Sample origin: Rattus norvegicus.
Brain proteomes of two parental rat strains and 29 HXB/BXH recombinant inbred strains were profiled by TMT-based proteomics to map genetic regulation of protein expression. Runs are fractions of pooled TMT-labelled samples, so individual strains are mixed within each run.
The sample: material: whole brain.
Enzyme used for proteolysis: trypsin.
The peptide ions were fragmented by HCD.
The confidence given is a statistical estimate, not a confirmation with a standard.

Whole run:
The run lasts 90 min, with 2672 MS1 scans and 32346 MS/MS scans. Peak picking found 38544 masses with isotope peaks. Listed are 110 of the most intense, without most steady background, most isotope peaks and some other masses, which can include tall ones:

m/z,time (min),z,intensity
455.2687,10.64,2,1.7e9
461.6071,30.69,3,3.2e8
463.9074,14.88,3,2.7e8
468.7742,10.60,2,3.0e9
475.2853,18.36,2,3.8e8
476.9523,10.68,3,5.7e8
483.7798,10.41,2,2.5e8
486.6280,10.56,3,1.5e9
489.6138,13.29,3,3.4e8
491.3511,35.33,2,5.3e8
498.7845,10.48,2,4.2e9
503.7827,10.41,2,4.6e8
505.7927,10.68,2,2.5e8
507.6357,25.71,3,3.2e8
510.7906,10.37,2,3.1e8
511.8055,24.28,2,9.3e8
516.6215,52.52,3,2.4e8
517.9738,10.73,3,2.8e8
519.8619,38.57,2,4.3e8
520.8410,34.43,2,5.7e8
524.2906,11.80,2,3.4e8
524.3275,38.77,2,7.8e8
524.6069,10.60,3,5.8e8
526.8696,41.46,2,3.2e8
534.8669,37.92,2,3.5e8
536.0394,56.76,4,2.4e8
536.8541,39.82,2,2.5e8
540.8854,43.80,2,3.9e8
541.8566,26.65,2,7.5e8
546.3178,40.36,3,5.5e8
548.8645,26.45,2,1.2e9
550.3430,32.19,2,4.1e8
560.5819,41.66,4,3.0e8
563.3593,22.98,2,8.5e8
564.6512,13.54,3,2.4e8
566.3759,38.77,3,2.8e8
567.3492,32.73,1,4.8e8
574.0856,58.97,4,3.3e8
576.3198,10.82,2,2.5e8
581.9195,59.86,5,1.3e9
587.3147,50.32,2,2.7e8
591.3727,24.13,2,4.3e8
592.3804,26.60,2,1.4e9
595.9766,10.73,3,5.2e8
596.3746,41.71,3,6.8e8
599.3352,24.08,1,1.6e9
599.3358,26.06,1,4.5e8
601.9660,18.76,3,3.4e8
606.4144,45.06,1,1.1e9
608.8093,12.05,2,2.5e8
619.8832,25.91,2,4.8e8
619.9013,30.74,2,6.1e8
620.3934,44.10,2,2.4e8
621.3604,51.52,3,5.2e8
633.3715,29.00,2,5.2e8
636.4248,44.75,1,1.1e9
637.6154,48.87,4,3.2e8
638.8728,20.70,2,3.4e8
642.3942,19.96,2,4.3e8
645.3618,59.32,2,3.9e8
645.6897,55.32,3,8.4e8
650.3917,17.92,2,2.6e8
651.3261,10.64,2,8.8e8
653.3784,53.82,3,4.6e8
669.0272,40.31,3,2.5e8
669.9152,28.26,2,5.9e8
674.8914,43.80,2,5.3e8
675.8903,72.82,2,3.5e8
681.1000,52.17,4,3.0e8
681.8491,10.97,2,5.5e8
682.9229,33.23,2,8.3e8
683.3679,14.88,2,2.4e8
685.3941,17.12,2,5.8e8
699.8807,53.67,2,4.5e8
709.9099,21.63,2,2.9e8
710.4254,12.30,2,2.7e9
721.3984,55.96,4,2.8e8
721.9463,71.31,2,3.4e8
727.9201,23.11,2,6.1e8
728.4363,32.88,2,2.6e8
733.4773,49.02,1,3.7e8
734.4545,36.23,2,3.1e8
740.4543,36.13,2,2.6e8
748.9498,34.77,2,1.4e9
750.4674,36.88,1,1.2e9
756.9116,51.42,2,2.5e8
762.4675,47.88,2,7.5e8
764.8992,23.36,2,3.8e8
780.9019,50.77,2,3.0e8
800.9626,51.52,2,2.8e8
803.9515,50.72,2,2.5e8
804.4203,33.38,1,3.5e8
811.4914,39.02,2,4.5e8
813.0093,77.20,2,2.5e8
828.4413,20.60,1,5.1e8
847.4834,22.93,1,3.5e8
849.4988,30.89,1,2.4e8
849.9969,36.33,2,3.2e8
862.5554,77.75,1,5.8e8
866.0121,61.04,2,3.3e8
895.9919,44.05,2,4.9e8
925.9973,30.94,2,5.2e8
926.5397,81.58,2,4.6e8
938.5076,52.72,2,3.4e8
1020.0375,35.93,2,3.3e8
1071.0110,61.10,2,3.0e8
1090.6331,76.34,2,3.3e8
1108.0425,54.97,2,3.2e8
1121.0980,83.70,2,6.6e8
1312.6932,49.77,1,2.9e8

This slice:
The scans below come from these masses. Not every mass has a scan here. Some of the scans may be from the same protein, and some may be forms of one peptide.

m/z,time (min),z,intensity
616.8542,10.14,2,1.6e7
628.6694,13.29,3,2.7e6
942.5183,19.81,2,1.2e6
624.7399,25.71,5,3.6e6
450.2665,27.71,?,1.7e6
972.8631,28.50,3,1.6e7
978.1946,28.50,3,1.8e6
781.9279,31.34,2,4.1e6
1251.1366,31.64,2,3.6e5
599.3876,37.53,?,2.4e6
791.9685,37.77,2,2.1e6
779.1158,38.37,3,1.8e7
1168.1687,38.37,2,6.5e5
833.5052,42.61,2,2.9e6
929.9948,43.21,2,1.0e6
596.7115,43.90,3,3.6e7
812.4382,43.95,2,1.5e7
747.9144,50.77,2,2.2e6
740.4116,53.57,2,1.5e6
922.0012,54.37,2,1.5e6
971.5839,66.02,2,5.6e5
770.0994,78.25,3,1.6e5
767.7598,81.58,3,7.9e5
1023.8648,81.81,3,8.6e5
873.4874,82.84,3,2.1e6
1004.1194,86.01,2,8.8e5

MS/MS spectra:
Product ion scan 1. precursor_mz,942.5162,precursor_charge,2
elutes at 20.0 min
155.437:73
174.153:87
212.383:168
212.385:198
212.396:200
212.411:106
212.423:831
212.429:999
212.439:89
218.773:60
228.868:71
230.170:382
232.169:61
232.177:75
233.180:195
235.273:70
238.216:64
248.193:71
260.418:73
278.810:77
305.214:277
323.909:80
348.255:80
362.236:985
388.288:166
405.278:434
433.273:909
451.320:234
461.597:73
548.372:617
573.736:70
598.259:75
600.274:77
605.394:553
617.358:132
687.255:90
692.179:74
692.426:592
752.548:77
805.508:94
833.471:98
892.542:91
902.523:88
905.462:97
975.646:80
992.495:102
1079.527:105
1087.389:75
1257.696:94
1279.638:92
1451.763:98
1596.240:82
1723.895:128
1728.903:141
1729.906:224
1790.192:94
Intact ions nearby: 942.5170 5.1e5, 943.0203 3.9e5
Explained peaks: y1 at 451.320; y2 at 548.372; y3 at 605.394; y4 at 692.426; y5 at 805.508; y6 at 892.542; y13 at 1451.763; b1 at 362.236; b2 at 433.273; b4 at 617.358; b8 at 905.462; b9 at 992.495; b10 at 1079.527; b12 at 1279.638; a2 at 405.278; intact tag at 305.214
Best candidate: (tmtpro)-GAPSSSGGSSISGPK(tmtpro) (99%)
Protein: Serine/threonine-protein kinase DCLK2 (Dclk2, Q5MPA9)

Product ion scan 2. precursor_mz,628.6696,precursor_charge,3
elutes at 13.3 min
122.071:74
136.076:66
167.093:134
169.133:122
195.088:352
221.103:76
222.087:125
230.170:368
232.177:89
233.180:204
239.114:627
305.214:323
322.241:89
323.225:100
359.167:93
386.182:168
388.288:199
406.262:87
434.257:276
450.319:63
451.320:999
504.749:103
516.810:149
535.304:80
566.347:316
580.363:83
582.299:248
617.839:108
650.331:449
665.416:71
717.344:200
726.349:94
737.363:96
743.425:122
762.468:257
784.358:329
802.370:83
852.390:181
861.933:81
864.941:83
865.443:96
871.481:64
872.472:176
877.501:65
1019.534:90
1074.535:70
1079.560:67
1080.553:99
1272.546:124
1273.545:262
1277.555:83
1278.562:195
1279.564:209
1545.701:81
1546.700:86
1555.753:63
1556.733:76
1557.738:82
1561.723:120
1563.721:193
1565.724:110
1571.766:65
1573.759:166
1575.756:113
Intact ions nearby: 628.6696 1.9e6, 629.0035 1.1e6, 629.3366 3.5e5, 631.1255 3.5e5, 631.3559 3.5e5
Explained peaks: y1 at 451.320; y2 at 566.347; y3 at 665.416; y4 at 762.468; y6^2+ at 516.810; y8^2+ at 617.839; b1 at 434.257; b2 at 535.304; b3 at 650.331; b4 at 737.363; b5 at 852.390; b6^2+ at 504.749; b10^2+ at 717.344; a1 at 406.262; SDR internal at 359.167; intact tag at 305.214
Best candidate: (tmtpro)-ETDSDRNPVDK(tmtpro) (99%)
Protein: RNA binding motif protein 6 (Rbm6, A0A8I6A326)

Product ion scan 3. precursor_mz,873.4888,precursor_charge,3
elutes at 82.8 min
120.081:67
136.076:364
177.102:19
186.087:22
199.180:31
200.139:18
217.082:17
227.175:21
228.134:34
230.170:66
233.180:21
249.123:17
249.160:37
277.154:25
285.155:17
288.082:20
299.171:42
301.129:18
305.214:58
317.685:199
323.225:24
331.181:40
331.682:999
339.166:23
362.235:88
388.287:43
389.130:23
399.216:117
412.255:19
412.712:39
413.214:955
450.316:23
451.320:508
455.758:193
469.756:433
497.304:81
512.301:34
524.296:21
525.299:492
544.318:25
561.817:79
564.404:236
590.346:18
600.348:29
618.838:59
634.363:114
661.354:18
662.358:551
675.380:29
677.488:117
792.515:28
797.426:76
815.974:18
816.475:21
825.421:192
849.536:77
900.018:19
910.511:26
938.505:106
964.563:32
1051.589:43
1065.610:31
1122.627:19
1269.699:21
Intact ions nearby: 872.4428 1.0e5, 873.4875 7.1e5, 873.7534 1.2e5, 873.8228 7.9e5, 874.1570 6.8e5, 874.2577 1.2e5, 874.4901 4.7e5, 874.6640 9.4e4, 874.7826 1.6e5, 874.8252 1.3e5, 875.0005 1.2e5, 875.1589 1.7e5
Explained peaks: y1 at 451.320; y2 at 564.404; y3 at 677.488; y4 at 792.515; y5 at 849.536; y6 at 964.563; y7 at 1065.610; y9 at 1269.699; b1 at 362.235; b2 at 525.299; b3 at 662.358; b3^2+ at 331.682; b4 at 825.421; b4^2+ at 413.214; b5 at 938.505; b5^2+ at 469.756; b6 at 1051.589; b7 at 1122.627; b7^2+ at 561.817; b8^2+ at 618.838; b9^2+ at 675.380; a2 at 497.304; a3 at 634.363; a4 at 797.426; a5 at 910.511; AN internal at 186.087; II-28 internal at 199.180; NL-28 internal at 200.139; TD internal at 217.082; II internal at 227.175; NL internal at 228.134; FT internal at 249.123; YI-28 internal at 249.160; YI internal at 277.154; NLG internal at 285.155; DGD internal at 288.082; IAN internal at 299.171; YH internal at 301.129; TDGD internal at 389.130; IIAN internal at 412.255; imm F at 120.081; imm Y at 136.076; intact tag at 305.214
Best candidate: (tmtpro)-GYHYIIANLGFTDGDLLK(tmtpro) (99%)
Protein: Glutamate receptor 2 (Gria2, P19491)

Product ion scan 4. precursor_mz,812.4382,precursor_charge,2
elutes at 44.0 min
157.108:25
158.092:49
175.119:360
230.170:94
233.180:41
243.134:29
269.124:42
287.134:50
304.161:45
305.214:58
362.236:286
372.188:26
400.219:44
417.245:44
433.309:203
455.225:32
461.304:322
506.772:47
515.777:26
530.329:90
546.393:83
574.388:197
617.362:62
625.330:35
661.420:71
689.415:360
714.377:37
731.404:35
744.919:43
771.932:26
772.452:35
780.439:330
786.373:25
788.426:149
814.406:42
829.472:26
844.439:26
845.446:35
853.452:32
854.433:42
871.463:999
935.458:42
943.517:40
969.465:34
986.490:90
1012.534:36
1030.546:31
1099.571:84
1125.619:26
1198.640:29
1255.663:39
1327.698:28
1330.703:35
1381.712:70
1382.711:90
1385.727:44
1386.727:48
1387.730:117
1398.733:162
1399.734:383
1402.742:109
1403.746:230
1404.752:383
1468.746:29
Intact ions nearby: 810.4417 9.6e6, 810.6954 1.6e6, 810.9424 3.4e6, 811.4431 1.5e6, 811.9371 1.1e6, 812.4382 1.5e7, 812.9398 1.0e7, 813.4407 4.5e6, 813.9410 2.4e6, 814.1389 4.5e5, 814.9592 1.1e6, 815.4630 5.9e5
Explained peaks: y1 at 175.119; y2 at 304.161; y3 at 417.245; y4 at 530.329; y5 at 617.362; y6 at 731.404; y7 at 788.426; y8 at 935.458; b1 at 362.236; b2 at 461.304; b3 at 574.388; b4 at 689.415; y1-18 at 157.108; y1-17 at 158.092; y2-17 at 287.134; y3-17 at 400.219; y6-17 at 714.377; y8-64 at 871.463; y9-64 at 986.490; y10-64 at 1099.571; y11-64 at 1198.640; b5-64 at 772.452; b6-64 at 829.472; b7-64 at 943.517; b8-64 at 1030.546; a2 at 433.309; a3 at 546.393; a4 at 661.420; precursor-64^2+ at 780.439; GNSL internal at 372.188; intact tag at 305.214
Best candidate: (tmtpro)-GVIDM(ox)GNSLIER (99%)
Protein: Spectrin alpha chain, non-erythrocytic 1 (Sptan1, P16086)

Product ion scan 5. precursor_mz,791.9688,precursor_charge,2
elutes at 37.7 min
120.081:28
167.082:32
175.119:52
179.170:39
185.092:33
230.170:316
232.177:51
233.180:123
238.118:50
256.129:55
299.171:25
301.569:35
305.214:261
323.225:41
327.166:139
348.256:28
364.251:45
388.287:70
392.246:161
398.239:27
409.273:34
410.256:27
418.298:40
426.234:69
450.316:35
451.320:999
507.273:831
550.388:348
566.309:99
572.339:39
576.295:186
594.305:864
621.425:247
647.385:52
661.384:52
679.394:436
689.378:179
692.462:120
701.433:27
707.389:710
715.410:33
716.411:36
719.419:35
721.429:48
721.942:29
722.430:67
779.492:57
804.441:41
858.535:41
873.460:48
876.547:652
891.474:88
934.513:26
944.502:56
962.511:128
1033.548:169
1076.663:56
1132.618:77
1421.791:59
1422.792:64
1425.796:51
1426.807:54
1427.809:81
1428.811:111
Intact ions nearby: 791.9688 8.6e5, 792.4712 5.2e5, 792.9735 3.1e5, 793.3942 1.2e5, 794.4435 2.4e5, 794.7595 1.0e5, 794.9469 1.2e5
Explained peaks: y1 at 451.320; y2 at 550.388; y3 at 621.425; y4 at 692.462; y5 at 779.492; y6 at 876.547; y8 at 1076.663; b1 at 392.246; b2 at 507.273; b3 at 594.305; b4 at 707.389; b5 at 804.441; b6 at 891.474; b7 at 962.511; b8 at 1033.548; b9 at 1132.618; y6-18 at 858.535; b3-18 at 576.295; b4-18 at 689.378; b6-18 at 873.460; b7-18 at 944.502; a1 at 364.251; a3 at 566.309; a4 at 679.394; a7 at 934.513; PS-18 internal at 167.082; PS internal at 185.092; PSA-18 internal at 238.118; PSA internal at 256.129; PSAA internal at 327.166; PSAAV internal at 426.234; intact tag at 305.214
Best candidate: (tmtpro)-SDSLPSAAVK(tmtpro) (99%)
Protein: Reticulon-3 (Rtn3, Q6RJR6)

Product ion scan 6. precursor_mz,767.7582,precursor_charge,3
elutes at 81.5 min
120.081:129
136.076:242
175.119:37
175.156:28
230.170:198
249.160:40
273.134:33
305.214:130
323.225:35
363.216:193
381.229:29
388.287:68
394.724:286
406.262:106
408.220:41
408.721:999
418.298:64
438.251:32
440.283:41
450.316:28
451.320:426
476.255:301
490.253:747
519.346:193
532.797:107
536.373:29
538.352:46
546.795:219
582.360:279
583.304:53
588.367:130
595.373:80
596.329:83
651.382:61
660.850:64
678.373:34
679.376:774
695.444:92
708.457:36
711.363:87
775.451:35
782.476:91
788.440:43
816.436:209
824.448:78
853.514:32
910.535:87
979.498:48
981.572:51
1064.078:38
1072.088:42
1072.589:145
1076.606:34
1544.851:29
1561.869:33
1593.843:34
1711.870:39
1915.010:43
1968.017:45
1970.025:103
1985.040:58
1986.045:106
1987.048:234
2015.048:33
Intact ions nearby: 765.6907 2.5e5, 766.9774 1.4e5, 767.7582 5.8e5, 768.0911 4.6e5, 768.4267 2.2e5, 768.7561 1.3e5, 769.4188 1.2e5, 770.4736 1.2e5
Explained peaks: y1 at 451.320; y2 at 582.360; y3 at 695.444; y4 at 782.476; y5 at 853.514; y6 at 910.535; y7 at 981.572; b1 at 406.262; b2 at 519.346; b3 at 679.376; b4 at 816.436; b4^2+ at 408.721; b5 at 979.498; b5^2+ at 490.253; b6^2+ at 546.795; b7^2+ at 596.329; b8^2+ at 660.850; a3 at 651.382; a4 at 788.440; imm Y at 136.076; intact tag at 305.214
Best candidate: (tmtpro)-TIC(cam)HYIVEAGASLMK(tmtpro) (99%)
Protein: Diacylglycerol kinase zeta (Dgkz, O08560)

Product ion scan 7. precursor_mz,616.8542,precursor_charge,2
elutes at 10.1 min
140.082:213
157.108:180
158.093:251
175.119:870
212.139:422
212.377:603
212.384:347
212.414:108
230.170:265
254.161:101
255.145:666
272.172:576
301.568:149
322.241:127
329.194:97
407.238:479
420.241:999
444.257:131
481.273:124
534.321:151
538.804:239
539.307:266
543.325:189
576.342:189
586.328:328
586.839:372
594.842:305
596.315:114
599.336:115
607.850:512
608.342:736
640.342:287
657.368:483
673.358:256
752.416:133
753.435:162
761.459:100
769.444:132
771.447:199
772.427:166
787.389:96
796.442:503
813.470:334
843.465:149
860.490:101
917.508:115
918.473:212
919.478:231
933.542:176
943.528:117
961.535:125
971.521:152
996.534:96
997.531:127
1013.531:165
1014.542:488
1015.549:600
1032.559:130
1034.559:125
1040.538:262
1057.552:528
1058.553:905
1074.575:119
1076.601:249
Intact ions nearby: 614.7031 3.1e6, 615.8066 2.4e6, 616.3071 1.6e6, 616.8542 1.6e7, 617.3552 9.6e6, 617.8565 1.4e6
Explained peaks: y1 at 175.119; y2 at 272.172; y4 at 444.257; y5 at 543.325; y6 at 657.368; y7 at 813.470; y7^2+ at 407.238; b1 at 420.241; b2 at 576.342; b5 at 860.490; b6 at 961.535; b6^2+ at 481.273; y1-18 at 157.108; y1-17 at 158.093; y2-18 at 254.161; y2-17 at 255.145; y6-17 at 640.342; y7-17 at 796.442; b3-17 at 673.358; b4-18 at 771.447; b4-17 at 772.427; b5-17 at 843.465; b6-18 at 943.528; a6 at 933.542; precursor-18^2+ at 607.850; precursor-17^2+ at 608.342
Best candidate: (tmtpro)-DRNVATPR (99%)
Protein: Glycogen phosphorylase, brain form (Pygb, P53534) (or a close relative)

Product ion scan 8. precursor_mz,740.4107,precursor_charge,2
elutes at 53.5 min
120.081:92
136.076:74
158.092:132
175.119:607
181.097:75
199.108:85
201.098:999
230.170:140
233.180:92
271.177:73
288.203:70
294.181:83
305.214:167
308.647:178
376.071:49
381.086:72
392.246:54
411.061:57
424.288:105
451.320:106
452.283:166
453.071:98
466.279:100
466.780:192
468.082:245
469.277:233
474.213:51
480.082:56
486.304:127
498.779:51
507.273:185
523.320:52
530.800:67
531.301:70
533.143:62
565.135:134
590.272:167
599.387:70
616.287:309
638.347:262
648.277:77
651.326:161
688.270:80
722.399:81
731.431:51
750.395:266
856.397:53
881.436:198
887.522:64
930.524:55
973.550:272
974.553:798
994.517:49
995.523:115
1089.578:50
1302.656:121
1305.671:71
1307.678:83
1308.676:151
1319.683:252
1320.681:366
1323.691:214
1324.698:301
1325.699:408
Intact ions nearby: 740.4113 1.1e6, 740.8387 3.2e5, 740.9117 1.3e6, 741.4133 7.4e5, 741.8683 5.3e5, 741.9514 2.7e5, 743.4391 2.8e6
Explained peaks: y1 at 175.119; y2 at 288.203; y4 at 486.304; y5 at 599.387; y9 at 973.550; b1 at 392.246; b2 at 507.273; b4 at 651.326; b5 at 750.395; b6 at 881.436; b7 at 994.517; y1-17 at 158.092; y2-17 at 271.177; y4-17 at 469.277; a5 at 722.399; intact tag at 305.214
Best candidate: (tmtpro)-SDSGVMLPTLR (99%)
Protein: DENN domain containing 5B (Dennd5b, A0A8I5ZYN4)

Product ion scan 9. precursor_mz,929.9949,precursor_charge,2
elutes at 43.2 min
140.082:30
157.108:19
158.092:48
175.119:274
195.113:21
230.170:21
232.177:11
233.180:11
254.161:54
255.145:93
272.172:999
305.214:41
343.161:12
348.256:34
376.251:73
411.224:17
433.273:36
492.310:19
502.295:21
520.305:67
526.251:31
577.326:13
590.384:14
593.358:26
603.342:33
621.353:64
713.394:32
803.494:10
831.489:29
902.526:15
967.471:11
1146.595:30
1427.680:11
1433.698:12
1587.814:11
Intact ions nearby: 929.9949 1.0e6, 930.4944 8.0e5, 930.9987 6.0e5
Explained peaks: y1 at 175.119; y2 at 272.172; y6 at 713.394; b1 at 376.251; b2 at 433.273; b3 at 520.305; b4 at 621.353; b6 at 831.489; b7 at 902.526; b9 at 1146.595; b13 at 1587.814; y1-18 at 157.108; y1-17 at 158.092; y2-18 at 254.161; y2-17 at 255.145; b3-18 at 502.295; b4-18 at 603.342; a1 at 348.256; a3 at 492.310; a4 at 593.358; a6 at 803.494; DVQ internal at 343.161; PLAE internal at 411.224; PLAED internal at 526.251; intact tag at 305.214
Best candidate: (tmtpro)-AGSTPLAEDVQVDPR (99%)
Protein: Mitogen-activated protein kinase 4 (Mapk4, G3V9J9)

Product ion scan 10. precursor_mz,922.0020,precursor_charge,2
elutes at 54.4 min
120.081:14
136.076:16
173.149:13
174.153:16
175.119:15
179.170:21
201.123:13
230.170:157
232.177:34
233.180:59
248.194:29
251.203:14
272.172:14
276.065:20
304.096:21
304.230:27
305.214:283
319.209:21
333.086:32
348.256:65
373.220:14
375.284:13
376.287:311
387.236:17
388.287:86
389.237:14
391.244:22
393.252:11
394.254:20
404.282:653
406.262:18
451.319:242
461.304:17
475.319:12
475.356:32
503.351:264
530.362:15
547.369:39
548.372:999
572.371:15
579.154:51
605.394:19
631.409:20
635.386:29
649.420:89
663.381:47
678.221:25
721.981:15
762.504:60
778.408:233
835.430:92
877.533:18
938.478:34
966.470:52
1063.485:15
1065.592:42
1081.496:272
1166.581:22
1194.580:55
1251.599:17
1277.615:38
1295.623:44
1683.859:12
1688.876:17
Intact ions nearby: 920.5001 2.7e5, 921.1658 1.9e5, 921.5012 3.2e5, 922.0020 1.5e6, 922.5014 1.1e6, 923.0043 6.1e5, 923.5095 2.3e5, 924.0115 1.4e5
Explained peaks: y1 at 451.319; y2 at 548.372; y3 at 649.420; y4 at 762.504; y5 at 877.533; y7 at 1065.592; b1 at 404.282; b2 at 503.351; b3 at 663.381; b4 at 778.408; b5 at 835.430; b6 at 966.470; b7 at 1081.496; b8 at 1194.580; b9 at 1295.623; y2-18 at 530.362; y3-18 at 631.409; b7-18 at 1063.485; b9-18 at 1277.615; a1 at 376.287; a2 at 475.356; a3 at 635.386; a6 at 938.478; a8 at 1166.581; C(cam)D internal at 276.065; DGM internal at 304.096; C(cam)DG internal at 333.086; intact tag at 305.214
Best candidate: (tmtpro)-VVC(cam)DGMDLTPK(tmtpro) (99%)
Protein: Diacylglycerol kinase zeta (Dgkz, O08560)

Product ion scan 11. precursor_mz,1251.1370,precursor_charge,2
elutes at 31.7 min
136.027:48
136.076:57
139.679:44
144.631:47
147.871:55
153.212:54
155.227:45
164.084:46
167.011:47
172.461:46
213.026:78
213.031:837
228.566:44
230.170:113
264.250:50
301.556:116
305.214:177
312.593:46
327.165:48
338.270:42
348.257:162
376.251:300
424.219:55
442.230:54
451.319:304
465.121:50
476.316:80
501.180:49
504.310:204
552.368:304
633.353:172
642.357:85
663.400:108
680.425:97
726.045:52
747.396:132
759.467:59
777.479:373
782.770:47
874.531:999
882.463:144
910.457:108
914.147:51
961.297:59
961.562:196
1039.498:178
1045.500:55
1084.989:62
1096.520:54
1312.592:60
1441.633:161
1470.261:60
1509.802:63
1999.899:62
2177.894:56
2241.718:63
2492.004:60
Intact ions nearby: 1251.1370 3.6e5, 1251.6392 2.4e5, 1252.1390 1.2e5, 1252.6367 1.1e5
Explained peaks: y1 at 451.319; y2 at 552.368; y3 at 680.425; y4 at 777.479; y5 at 874.531; y6 at 961.562; b1 at 376.251; b2 at 504.310; b3 at 633.353; b4 at 747.396; b5 at 910.457; b6 at 1039.498; b7 at 1096.520; b9 at 1312.592; b10 at 1441.633; y3-17 at 663.400; y4-18 at 759.467; a1 at 348.257; a2 at 476.316; a5 at 882.463; PQT internal at 327.165; PPQT internal at 424.219; imm Y at 136.076; intact tag at 305.214
Best candidate: (tmtpro)-AQENYEGSEEVSPPQTK(tmtpro) (99%)
Protein: ubiquitinyl hydrolase 1 (Usp9x, A0A0G2K2C7)

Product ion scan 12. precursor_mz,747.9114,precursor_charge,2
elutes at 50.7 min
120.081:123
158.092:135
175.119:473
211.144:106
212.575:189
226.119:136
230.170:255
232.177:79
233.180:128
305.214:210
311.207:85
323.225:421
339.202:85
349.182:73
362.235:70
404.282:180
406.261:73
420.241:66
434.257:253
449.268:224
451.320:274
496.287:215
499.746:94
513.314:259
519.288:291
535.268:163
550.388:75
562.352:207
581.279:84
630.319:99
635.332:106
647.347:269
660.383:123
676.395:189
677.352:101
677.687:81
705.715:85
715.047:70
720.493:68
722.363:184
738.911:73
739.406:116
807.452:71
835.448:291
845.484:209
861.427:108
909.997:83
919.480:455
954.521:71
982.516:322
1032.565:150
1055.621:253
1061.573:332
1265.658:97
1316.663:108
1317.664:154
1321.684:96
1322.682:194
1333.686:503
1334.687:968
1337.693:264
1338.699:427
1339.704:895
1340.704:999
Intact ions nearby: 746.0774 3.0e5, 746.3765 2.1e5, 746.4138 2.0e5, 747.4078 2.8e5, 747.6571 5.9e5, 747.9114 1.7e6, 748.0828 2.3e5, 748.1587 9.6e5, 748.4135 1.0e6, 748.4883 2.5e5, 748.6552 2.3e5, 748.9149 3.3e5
Explained peaks: y1 at 175.119; y5 at 513.314; y6 at 660.383; y10 at 1061.573; b1 at 434.257; b3 at 635.332; b4 at 722.363; b5 at 835.448; b6 at 982.516; y1-17 at 158.092; y5-17 at 496.287; a1 at 406.261; a5 at 807.452; a6 at 954.521; precursor-18^2+ at 738.911; precursor-17^2+ at 739.406; PAG internal at 226.119; PAGI internal at 339.202; imm F at 120.081; intact tag at 305.214
Best candidate: (tmtpro)-ESNSLFPAGIR (90%)
Protein: ubiquitinyl hydrolase 1 (Usp24, A0A8I6A2B7)

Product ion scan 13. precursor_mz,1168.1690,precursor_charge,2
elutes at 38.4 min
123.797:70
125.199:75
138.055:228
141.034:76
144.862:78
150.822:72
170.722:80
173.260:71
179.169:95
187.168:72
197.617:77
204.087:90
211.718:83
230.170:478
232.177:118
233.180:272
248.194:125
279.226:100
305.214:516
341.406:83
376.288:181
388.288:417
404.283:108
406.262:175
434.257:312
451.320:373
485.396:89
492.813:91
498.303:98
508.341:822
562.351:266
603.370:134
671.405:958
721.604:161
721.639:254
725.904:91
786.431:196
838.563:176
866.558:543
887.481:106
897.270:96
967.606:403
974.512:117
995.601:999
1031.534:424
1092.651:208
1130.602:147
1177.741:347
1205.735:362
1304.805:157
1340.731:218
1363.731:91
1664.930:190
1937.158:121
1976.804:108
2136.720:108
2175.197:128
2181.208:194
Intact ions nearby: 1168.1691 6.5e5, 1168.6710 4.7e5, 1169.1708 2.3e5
Explained peaks: y1 at 451.320; y2 at 508.341; y3 at 671.405; y4 at 786.431; y5 at 887.481; y6 at 974.512; y7 at 1031.534; y8 at 1130.602; y10 at 1340.731; b1 at 434.257; b2 at 866.558; b3 at 995.601; b4 at 1092.651; b5 at 1205.735; b6 at 1304.805; b10 at 1664.930; a1 at 406.262; a2 at 838.563; a3 at 967.606; a5 at 1177.741; K(tmtpro)E internal at 562.351; intact tag at 305.214
Best candidate: (tmtpro)-EK(tmtpro)EPIVGSTDYGK(tmtpro) (99%)
Protein: Spectrin alpha chain, non-erythrocytic 1 (Sptan1, P16086)

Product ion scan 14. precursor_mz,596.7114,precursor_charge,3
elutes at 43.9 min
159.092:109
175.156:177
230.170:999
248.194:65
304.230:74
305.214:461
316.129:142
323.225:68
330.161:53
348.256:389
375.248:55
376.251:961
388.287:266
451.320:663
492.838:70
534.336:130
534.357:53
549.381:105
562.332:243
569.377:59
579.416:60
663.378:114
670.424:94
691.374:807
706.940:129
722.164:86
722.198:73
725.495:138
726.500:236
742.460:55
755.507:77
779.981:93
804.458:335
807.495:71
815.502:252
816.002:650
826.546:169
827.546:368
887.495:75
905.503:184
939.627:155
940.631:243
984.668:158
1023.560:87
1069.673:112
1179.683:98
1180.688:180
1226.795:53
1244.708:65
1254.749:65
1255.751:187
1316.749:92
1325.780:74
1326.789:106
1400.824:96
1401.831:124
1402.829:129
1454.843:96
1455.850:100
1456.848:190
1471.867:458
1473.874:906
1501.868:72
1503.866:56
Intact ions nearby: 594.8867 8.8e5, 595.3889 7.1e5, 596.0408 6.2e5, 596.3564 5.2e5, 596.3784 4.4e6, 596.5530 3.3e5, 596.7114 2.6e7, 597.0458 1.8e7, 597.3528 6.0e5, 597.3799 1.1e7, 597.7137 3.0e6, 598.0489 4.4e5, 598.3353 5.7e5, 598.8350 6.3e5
Explained peaks: y1 at 451.320; y3 at 984.668; y3^2+ at 492.838; y4^2+ at 549.381; y5 at 1226.795; y6^2+ at 706.940; b1 at 376.251; b2 at 562.332; b3 at 691.374; b4 at 804.458; b5 at 905.503; b5-18 at 887.495; a1 at 348.256; a2 at 534.336; a3 at 663.378; imm W at 159.092; intact tag at 305.214
Best candidate: (tmtpro)-AWEITK(tmtpro)K(tmtpro) (99%)
Protein: Glycogen phosphorylase, brain form (Pygb, P53534) (or a close relative)

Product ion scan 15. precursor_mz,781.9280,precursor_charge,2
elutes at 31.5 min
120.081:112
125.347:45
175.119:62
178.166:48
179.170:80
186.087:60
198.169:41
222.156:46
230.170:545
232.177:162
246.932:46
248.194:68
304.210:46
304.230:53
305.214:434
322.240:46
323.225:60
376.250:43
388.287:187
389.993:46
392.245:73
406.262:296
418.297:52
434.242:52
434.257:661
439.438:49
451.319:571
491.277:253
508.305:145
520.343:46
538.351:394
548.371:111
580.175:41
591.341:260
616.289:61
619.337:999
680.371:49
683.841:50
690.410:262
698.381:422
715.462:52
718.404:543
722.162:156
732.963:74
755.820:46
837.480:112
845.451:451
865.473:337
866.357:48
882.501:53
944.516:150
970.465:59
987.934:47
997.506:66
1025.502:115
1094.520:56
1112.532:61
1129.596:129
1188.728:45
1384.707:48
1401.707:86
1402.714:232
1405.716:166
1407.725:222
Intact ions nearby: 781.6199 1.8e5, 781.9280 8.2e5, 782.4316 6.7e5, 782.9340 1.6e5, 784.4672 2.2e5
Explained peaks: y1 at 451.319; y2 at 538.351; y3 at 698.381; y4 at 845.451; y5 at 944.516; y7 at 1129.596; b1 at 434.257; b2 at 491.277; b3 at 619.337; b4 at 718.404; b5 at 865.473; b6 at 1025.502; b7 at 1112.532; y2-18 at 520.343; y3-18 at 680.371; b7-18 at 1094.520; a1 at 406.262; a3 at 591.341; a4 at 690.410; a5 at 837.480; a6 at 997.506; GQ internal at 186.087; imm F at 120.081; intact tag at 305.214
Best candidate: (tmtpro)-EGQVFC(cam)SK(tmtpro) (99%)
Protein: Serine/threonine-protein kinase DCLK2 (Dclk2, Q5MPA9)

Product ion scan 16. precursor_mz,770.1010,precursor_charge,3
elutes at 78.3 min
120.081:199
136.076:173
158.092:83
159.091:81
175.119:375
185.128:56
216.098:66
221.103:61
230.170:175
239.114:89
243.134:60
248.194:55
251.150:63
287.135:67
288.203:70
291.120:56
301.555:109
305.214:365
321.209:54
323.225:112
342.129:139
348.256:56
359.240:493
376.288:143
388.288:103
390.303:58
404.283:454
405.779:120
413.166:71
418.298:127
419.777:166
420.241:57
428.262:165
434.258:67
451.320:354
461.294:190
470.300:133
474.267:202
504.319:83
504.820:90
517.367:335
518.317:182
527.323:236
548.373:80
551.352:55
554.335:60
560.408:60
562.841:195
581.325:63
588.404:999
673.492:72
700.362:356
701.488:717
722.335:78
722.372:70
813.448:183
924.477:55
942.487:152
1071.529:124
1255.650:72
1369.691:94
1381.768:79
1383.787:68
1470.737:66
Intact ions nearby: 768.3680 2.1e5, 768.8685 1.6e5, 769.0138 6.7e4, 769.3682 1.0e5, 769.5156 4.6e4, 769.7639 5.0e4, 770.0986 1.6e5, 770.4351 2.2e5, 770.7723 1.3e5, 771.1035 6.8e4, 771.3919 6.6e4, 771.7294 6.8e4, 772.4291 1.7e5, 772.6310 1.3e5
Explained peaks: y1 at 175.119; y2 at 288.203; y3 at 359.240; y4 at 474.267; y6 at 700.362; y7 at 813.448; y8 at 942.487; y9 at 1071.529; y11 at 1255.650; y12 at 1369.691; y13 at 1470.737; b1 at 404.283; b2 at 517.367; b3 at 588.404; b4 at 701.488; b5^2+ at 419.777; b6^2+ at 470.300; b7^2+ at 527.323; b8^2+ at 562.841; y1-17 at 158.092; y8-18 at 924.477; b6-18^2+ at 461.294; b7-18^2+ at 518.317; a1 at 376.288; a3 at 560.408; a4 at 673.492; LA internal at 185.128; TN internal at 216.098; HT-18 internal at 221.103; HT internal at 239.114; LE internal at 243.134; LH internal at 251.150; TNA internal at 287.135; PED internal at 342.129; PEDA internal at 413.166; intact tag at 305.214
Best candidate: (tmtpro)-VLALHTNALEELPEDALR (99%)
Protein: Platelet glycoprotein V (Gp5, A6JRV1)

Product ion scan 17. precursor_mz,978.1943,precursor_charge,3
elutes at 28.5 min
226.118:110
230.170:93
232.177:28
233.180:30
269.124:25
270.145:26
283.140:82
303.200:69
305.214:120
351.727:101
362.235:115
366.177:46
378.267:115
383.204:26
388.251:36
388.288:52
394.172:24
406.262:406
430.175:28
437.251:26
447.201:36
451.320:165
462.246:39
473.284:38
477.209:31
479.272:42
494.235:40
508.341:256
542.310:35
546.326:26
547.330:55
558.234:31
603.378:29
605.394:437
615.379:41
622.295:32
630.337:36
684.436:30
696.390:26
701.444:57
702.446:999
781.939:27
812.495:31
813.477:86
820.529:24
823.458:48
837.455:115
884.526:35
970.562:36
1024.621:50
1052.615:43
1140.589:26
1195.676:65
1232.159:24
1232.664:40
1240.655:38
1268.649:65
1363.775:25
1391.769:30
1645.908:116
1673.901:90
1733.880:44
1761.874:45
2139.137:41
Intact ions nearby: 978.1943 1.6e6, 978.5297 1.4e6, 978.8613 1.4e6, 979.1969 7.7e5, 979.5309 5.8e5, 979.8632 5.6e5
Explained peaks: y1 at 451.320; y2 at 508.341; y3 at 605.394; y3^2+ at 303.200; y4 at 702.446; y4^2+ at 351.727; y9^2+ at 630.337; b1 at 406.262; b5 at 884.526; b7 at 1052.615; b11 at 1391.769; b11^2+ at 696.390; b14 at 1673.901; b14^2+ at 837.455; y4-18 at 684.436; y5-17 at 813.477; y7-64 at 970.562; y9-64 at 1195.676; a1 at 378.267; a7 at 1024.621; a11 at 1363.775; a14 at 1645.908; PQ internal at 226.118; GGPG internal at 269.124; PQG internal at 283.140; PQGM(ox) internal at 430.175; PPQR internal at 479.272; PQGGPG internal at 494.235; PQGM(ox)Q internal at 558.234; intact tag at 305.214
Best candidate: (tmtpro)-TPPQRPAPQGGPGQPQGM(ox)QPPGK(tmtpro) (90%)
Protein: Synapsin-2 (Syn2, Q63537)

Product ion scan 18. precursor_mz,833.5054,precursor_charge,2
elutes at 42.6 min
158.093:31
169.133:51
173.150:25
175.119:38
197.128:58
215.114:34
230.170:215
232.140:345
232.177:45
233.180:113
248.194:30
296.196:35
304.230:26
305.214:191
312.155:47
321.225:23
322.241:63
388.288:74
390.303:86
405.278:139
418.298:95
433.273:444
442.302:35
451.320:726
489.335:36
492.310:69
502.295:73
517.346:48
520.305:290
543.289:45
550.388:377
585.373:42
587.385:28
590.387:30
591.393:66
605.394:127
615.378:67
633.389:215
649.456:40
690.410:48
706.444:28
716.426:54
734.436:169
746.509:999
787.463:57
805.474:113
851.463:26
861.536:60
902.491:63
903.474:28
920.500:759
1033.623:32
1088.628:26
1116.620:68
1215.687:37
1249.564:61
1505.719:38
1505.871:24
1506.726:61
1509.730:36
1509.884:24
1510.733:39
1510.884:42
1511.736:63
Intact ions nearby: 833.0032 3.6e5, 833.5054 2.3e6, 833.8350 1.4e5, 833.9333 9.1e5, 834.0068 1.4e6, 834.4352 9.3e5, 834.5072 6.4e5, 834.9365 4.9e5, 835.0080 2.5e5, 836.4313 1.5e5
Explained peaks: y1 at 451.320; y2 at 550.388; y3 at 649.456; y4 at 746.509; y5 at 861.536; y7 at 1033.623; b1 at 433.273; b2 at 520.305; b3 at 633.389; b4 at 734.436; b5 at 805.474; b6 at 920.500; b8 at 1116.620; b9 at 1215.687; b2-18 at 502.295; b3-18 at 615.378; b4-18 at 716.426; b5-18 at 787.463; b6-18 at 902.491; b6-17 at 903.474; a1 at 405.278; a2 at 492.310; a3 at 605.394; a4 at 706.444; a8 at 1088.628; PV-28 internal at 169.133; PV internal at 197.128; PVV internal at 296.196; DPV internal at 312.155; intact tag at 305.214
Best candidate: (tmtpro)-QSLTADPVVK(tmtpro) (99%)
Protein: Heat shock 70 kDa protein 4 (Hspa4, O88600)

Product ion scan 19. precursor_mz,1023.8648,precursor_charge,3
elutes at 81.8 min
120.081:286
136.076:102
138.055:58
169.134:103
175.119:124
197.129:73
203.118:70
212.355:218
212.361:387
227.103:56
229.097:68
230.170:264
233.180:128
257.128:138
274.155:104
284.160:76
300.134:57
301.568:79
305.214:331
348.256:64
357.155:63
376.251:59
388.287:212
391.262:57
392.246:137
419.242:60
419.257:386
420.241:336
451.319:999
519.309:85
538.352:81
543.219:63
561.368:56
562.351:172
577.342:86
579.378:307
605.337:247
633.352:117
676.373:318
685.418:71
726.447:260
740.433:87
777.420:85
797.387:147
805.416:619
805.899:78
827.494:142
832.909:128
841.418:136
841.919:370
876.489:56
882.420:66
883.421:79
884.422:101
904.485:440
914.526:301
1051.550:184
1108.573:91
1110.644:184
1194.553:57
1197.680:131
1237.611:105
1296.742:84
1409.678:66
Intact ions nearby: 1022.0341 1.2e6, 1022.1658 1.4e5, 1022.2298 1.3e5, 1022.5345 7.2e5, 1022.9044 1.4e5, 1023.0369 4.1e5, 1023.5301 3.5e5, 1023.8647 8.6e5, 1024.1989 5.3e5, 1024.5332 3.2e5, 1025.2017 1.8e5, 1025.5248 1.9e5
Explained peaks: y1 at 451.319; y2 at 579.378; y3 at 726.447; y4 at 827.494; y5 at 914.526; y7 at 1110.644; y8 at 1197.680; y9 at 1296.742; b1 at 419.257; b2 at 605.337; b3 at 676.373; b4 at 805.416; b5 at 904.485; b6 at 1051.550; b7 at 1108.573; b8 at 1237.611; y2-18 at 561.368; y2-17 at 562.351; a1 at 391.262; a2 at 577.342; a4 at 777.420; a5 at 876.489; PV-28 internal at 169.134; PV internal at 197.129; VSP internal at 284.160; imm F at 120.081; intact tag at 305.214
Best candidate: (tmtpro)-NWAEVFGEGNM(ox)FAVSPVSTFQK(tmtpro) (90%)
Protein: ubiquitinyl hydrolase 1 (Usp24, A0A8I6A2B7)

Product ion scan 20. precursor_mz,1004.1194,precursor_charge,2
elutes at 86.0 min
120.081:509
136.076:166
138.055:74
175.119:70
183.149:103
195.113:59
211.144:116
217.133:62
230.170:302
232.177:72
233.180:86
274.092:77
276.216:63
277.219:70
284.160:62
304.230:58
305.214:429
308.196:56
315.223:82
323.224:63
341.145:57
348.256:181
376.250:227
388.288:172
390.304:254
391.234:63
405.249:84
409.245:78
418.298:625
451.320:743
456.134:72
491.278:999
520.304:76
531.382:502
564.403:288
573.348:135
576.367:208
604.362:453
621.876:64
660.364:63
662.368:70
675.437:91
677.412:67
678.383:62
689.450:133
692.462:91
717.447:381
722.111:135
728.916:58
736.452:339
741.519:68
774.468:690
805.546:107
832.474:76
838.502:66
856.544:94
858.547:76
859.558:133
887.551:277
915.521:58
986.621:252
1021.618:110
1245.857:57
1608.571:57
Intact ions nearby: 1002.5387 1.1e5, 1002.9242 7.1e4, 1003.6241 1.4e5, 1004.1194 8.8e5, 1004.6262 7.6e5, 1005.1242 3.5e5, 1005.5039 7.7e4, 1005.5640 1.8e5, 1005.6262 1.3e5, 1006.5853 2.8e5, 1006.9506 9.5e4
Explained peaks: y1 at 451.320; y2 at 564.403; y3 at 692.462; y4 at 805.546; y6 at 1021.618; b1 at 376.250; b2 at 491.278; b3 at 604.362; b4 at 717.447; b5 at 774.468; b6 at 887.551; b7 at 986.621; y3-17 at 675.437; a1 at 348.256; a3 at 576.367; a4 at 689.450; a6 at 859.558; intact tag at 305.214
Best candidate: (tmtpro)-ADLLGIVSELQLK(tmtpro) (99%)
Protein: Optineurin (Optn, Q8R5M4)

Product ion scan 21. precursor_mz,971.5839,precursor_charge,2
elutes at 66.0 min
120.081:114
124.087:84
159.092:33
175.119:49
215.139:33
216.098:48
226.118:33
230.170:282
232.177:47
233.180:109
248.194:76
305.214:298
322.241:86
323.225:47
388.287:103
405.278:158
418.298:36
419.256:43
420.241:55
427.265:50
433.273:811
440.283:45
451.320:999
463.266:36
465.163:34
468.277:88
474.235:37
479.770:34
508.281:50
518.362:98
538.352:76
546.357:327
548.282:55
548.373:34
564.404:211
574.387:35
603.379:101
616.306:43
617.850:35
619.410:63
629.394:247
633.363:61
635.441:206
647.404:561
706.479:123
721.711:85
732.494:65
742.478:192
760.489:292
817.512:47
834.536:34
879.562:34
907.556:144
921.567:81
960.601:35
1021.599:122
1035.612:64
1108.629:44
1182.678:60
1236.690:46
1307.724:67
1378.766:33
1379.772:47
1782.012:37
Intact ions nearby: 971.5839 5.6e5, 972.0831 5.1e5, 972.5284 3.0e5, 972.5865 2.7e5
Explained peaks: y1 at 451.320; y2 at 564.404; y3 at 635.441; y4 at 706.479; y5 at 834.536; y6 at 921.567; y7 at 1035.612; y8 at 1182.678; b1 at 433.273; b2 at 546.357; b3 at 647.404; b4 at 760.489; b5 at 907.556; b6 at 1021.599; b7 at 1108.629; b8 at 1236.690; b9 at 1307.724; b10 at 1378.766; y5-17 at 817.512; b3-18 at 629.394; b4-18 at 742.478; a1 at 405.278; a2 at 518.362; a3 at 619.410; a4 at 732.494; a5 at 879.562; LT internal at 215.139; SQ internal at 216.098; imm F at 120.081; intact tag at 305.214; b10 13C at 1379.772
Best candidate: (tmtpro)-QLTIFNSQAAIK(tmtpro) (99%)
Protein: Neurexin-2 (Nrxn2, Q63374)

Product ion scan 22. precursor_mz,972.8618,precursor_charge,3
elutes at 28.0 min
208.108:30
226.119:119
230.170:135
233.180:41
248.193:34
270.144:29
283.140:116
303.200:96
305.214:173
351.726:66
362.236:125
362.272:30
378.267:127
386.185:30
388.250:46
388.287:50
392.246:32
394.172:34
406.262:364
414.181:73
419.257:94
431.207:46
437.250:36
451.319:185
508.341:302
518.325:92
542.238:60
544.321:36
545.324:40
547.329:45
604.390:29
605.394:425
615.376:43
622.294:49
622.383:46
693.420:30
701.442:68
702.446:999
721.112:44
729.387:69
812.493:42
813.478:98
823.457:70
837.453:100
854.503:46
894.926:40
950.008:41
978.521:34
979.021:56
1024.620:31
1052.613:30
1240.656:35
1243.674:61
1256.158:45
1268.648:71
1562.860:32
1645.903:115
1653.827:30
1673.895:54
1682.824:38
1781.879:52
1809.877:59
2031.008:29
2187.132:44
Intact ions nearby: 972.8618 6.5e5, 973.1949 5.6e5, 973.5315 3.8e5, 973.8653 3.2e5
Relative to scan 17, the neutral mass is about 16.00 Da lighter. The peaks in common include that scan's b14, b14^2+, y1, y2, y3, y3^2+, y4 and y4^2+.
Explained peaks: y1 at 451.319; y2 at 508.341; y3 at 605.394; y3^2+ at 303.200; y4 at 702.446; y4^2+ at 351.726; y9 at 1243.674; y22^2+ at 1256.158; b1 at 406.262; b7 at 1052.613; b14 at 1673.895; b14^2+ at 837.453; b16^2+ at 950.008; b17^2+ at 978.521; y5-17 at 813.478; a1 at 378.267; a7 at 1024.620; a14 at 1645.903; PQ internal at 226.119; PQG internal at 283.140; PQGM internal at 414.181; PQGMQ internal at 542.238; intact tag at 305.214; b17^2+ 13C at 979.021
Best candidate: (tmtpro)-TPPQRPAPQGGPGQPQGMQPPGK(tmtpro) (90%)
Protein: Synapsin-2 (Syn2, Q63537)

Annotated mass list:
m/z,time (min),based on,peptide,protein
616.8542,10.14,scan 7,(tmtpro)-DRNVATPR,Pygb (or a close relative)
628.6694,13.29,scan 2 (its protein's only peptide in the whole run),(tmtpro)-ETDSDRNPVDK(tmtpro),Rbm6 (rests on one peptide)
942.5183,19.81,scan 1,(tmtpro)-GAPSSSGGSSISGPK(tmtpro),Dclk2
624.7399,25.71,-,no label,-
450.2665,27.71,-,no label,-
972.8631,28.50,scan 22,(tmtpro)-TPPQRPAPQGGPGQPQGMQPPGK(tmtpro),Syn2
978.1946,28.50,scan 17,(tmtpro)-TPPQRPAPQGGPGQPQGM(ox)QPPGK(tmtpro),Syn2
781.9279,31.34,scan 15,(tmtpro)-EGQVFC(cam)SK(tmtpro),Dclk2
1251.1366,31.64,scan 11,(tmtpro)-AQENYEGSEEVSPPQTK(tmtpro),Usp9x
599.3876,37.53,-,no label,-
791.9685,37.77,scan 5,(tmtpro)-SDSLPSAAVK(tmtpro),Rtn3
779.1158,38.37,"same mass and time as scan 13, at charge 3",(tmtpro)-EK(tmtpro)EPIVGSTDYGK(tmtpro),Sptan1
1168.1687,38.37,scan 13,(tmtpro)-EK(tmtpro)EPIVGSTDYGK(tmtpro),Sptan1
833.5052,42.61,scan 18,(tmtpro)-QSLTADPVVK(tmtpro),Hspa4
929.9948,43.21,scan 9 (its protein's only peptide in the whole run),(tmtpro)-AGSTPLAEDVQVDPR,Mapk4 (rests on one peptide)
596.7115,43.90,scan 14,(tmtpro)-AWEITK(tmtpro)K(tmtpro),Pygb (or a close relative)
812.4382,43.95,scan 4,(tmtpro)-GVIDM(ox)GNSLIER,Sptan1
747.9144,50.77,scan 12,(tmtpro)-ESNSLFPAGIR,Usp24
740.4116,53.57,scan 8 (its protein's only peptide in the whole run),(tmtpro)-SDSGVMLPTLR,Dennd5b (rests on one peptide)
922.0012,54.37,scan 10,(tmtpro)-VVC(cam)DGMDLTPK(tmtpro),Dgkz
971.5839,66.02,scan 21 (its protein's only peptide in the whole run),(tmtpro)-QLTIFNSQAAIK(tmtpro),Nrxn2 (rests on one peptide)
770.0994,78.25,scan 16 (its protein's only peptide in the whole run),(tmtpro)-VLALHTNALEELPEDALR,Gp5 (rests on one peptide)
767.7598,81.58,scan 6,(tmtpro)-TIC(cam)HYIVEAGASLMK(tmtpro),Dgkz
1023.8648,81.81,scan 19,(tmtpro)-NWAEVFGEGNM(ox)FAVSPVSTFQK(tmtpro),Usp24
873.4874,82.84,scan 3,(tmtpro)-GYHYIIANLGFTDGDLLK(tmtpro),Gria2
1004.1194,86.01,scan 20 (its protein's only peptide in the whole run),(tmtpro)-ADLLGIVSELQLK(tmtpro),Optn (rests on one peptide)

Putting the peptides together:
- Scans 1 and 15: 2 peptides of Serine/threonine-protein kinase DCLK2 (Dclk2, Q5MPA9). These scans cover residues 26-40 and 713-720 of its 767 residues.
- Scans 4 and 13: 2 peptides of Spectrin alpha chain, non-erythrocytic 1 (Sptan1, P16086). These scans cover residues 908-920 and 1608-1619 of its 2472 residues.
- Scans 6 and 10: 2 peptides of Diacylglycerol kinase zeta (Dgkz, O08560). These scans cover residues 507-517 and 873-887 of its 929 residues.
- Scans 7 and 14: 2 peptides of Glycogen phosphorylase, brain form (Pygb, P53534). These scans cover residues 43-50 and 365-371 of its 838 residues. Each could also come from a close relative.
- Scans 12 and 19: 2 peptides of ubiquitinyl hydrolase 1 (Usp24, A0A8I6A2B7). These scans cover residues 251-272 and 1374-1384 of its 2637 residues.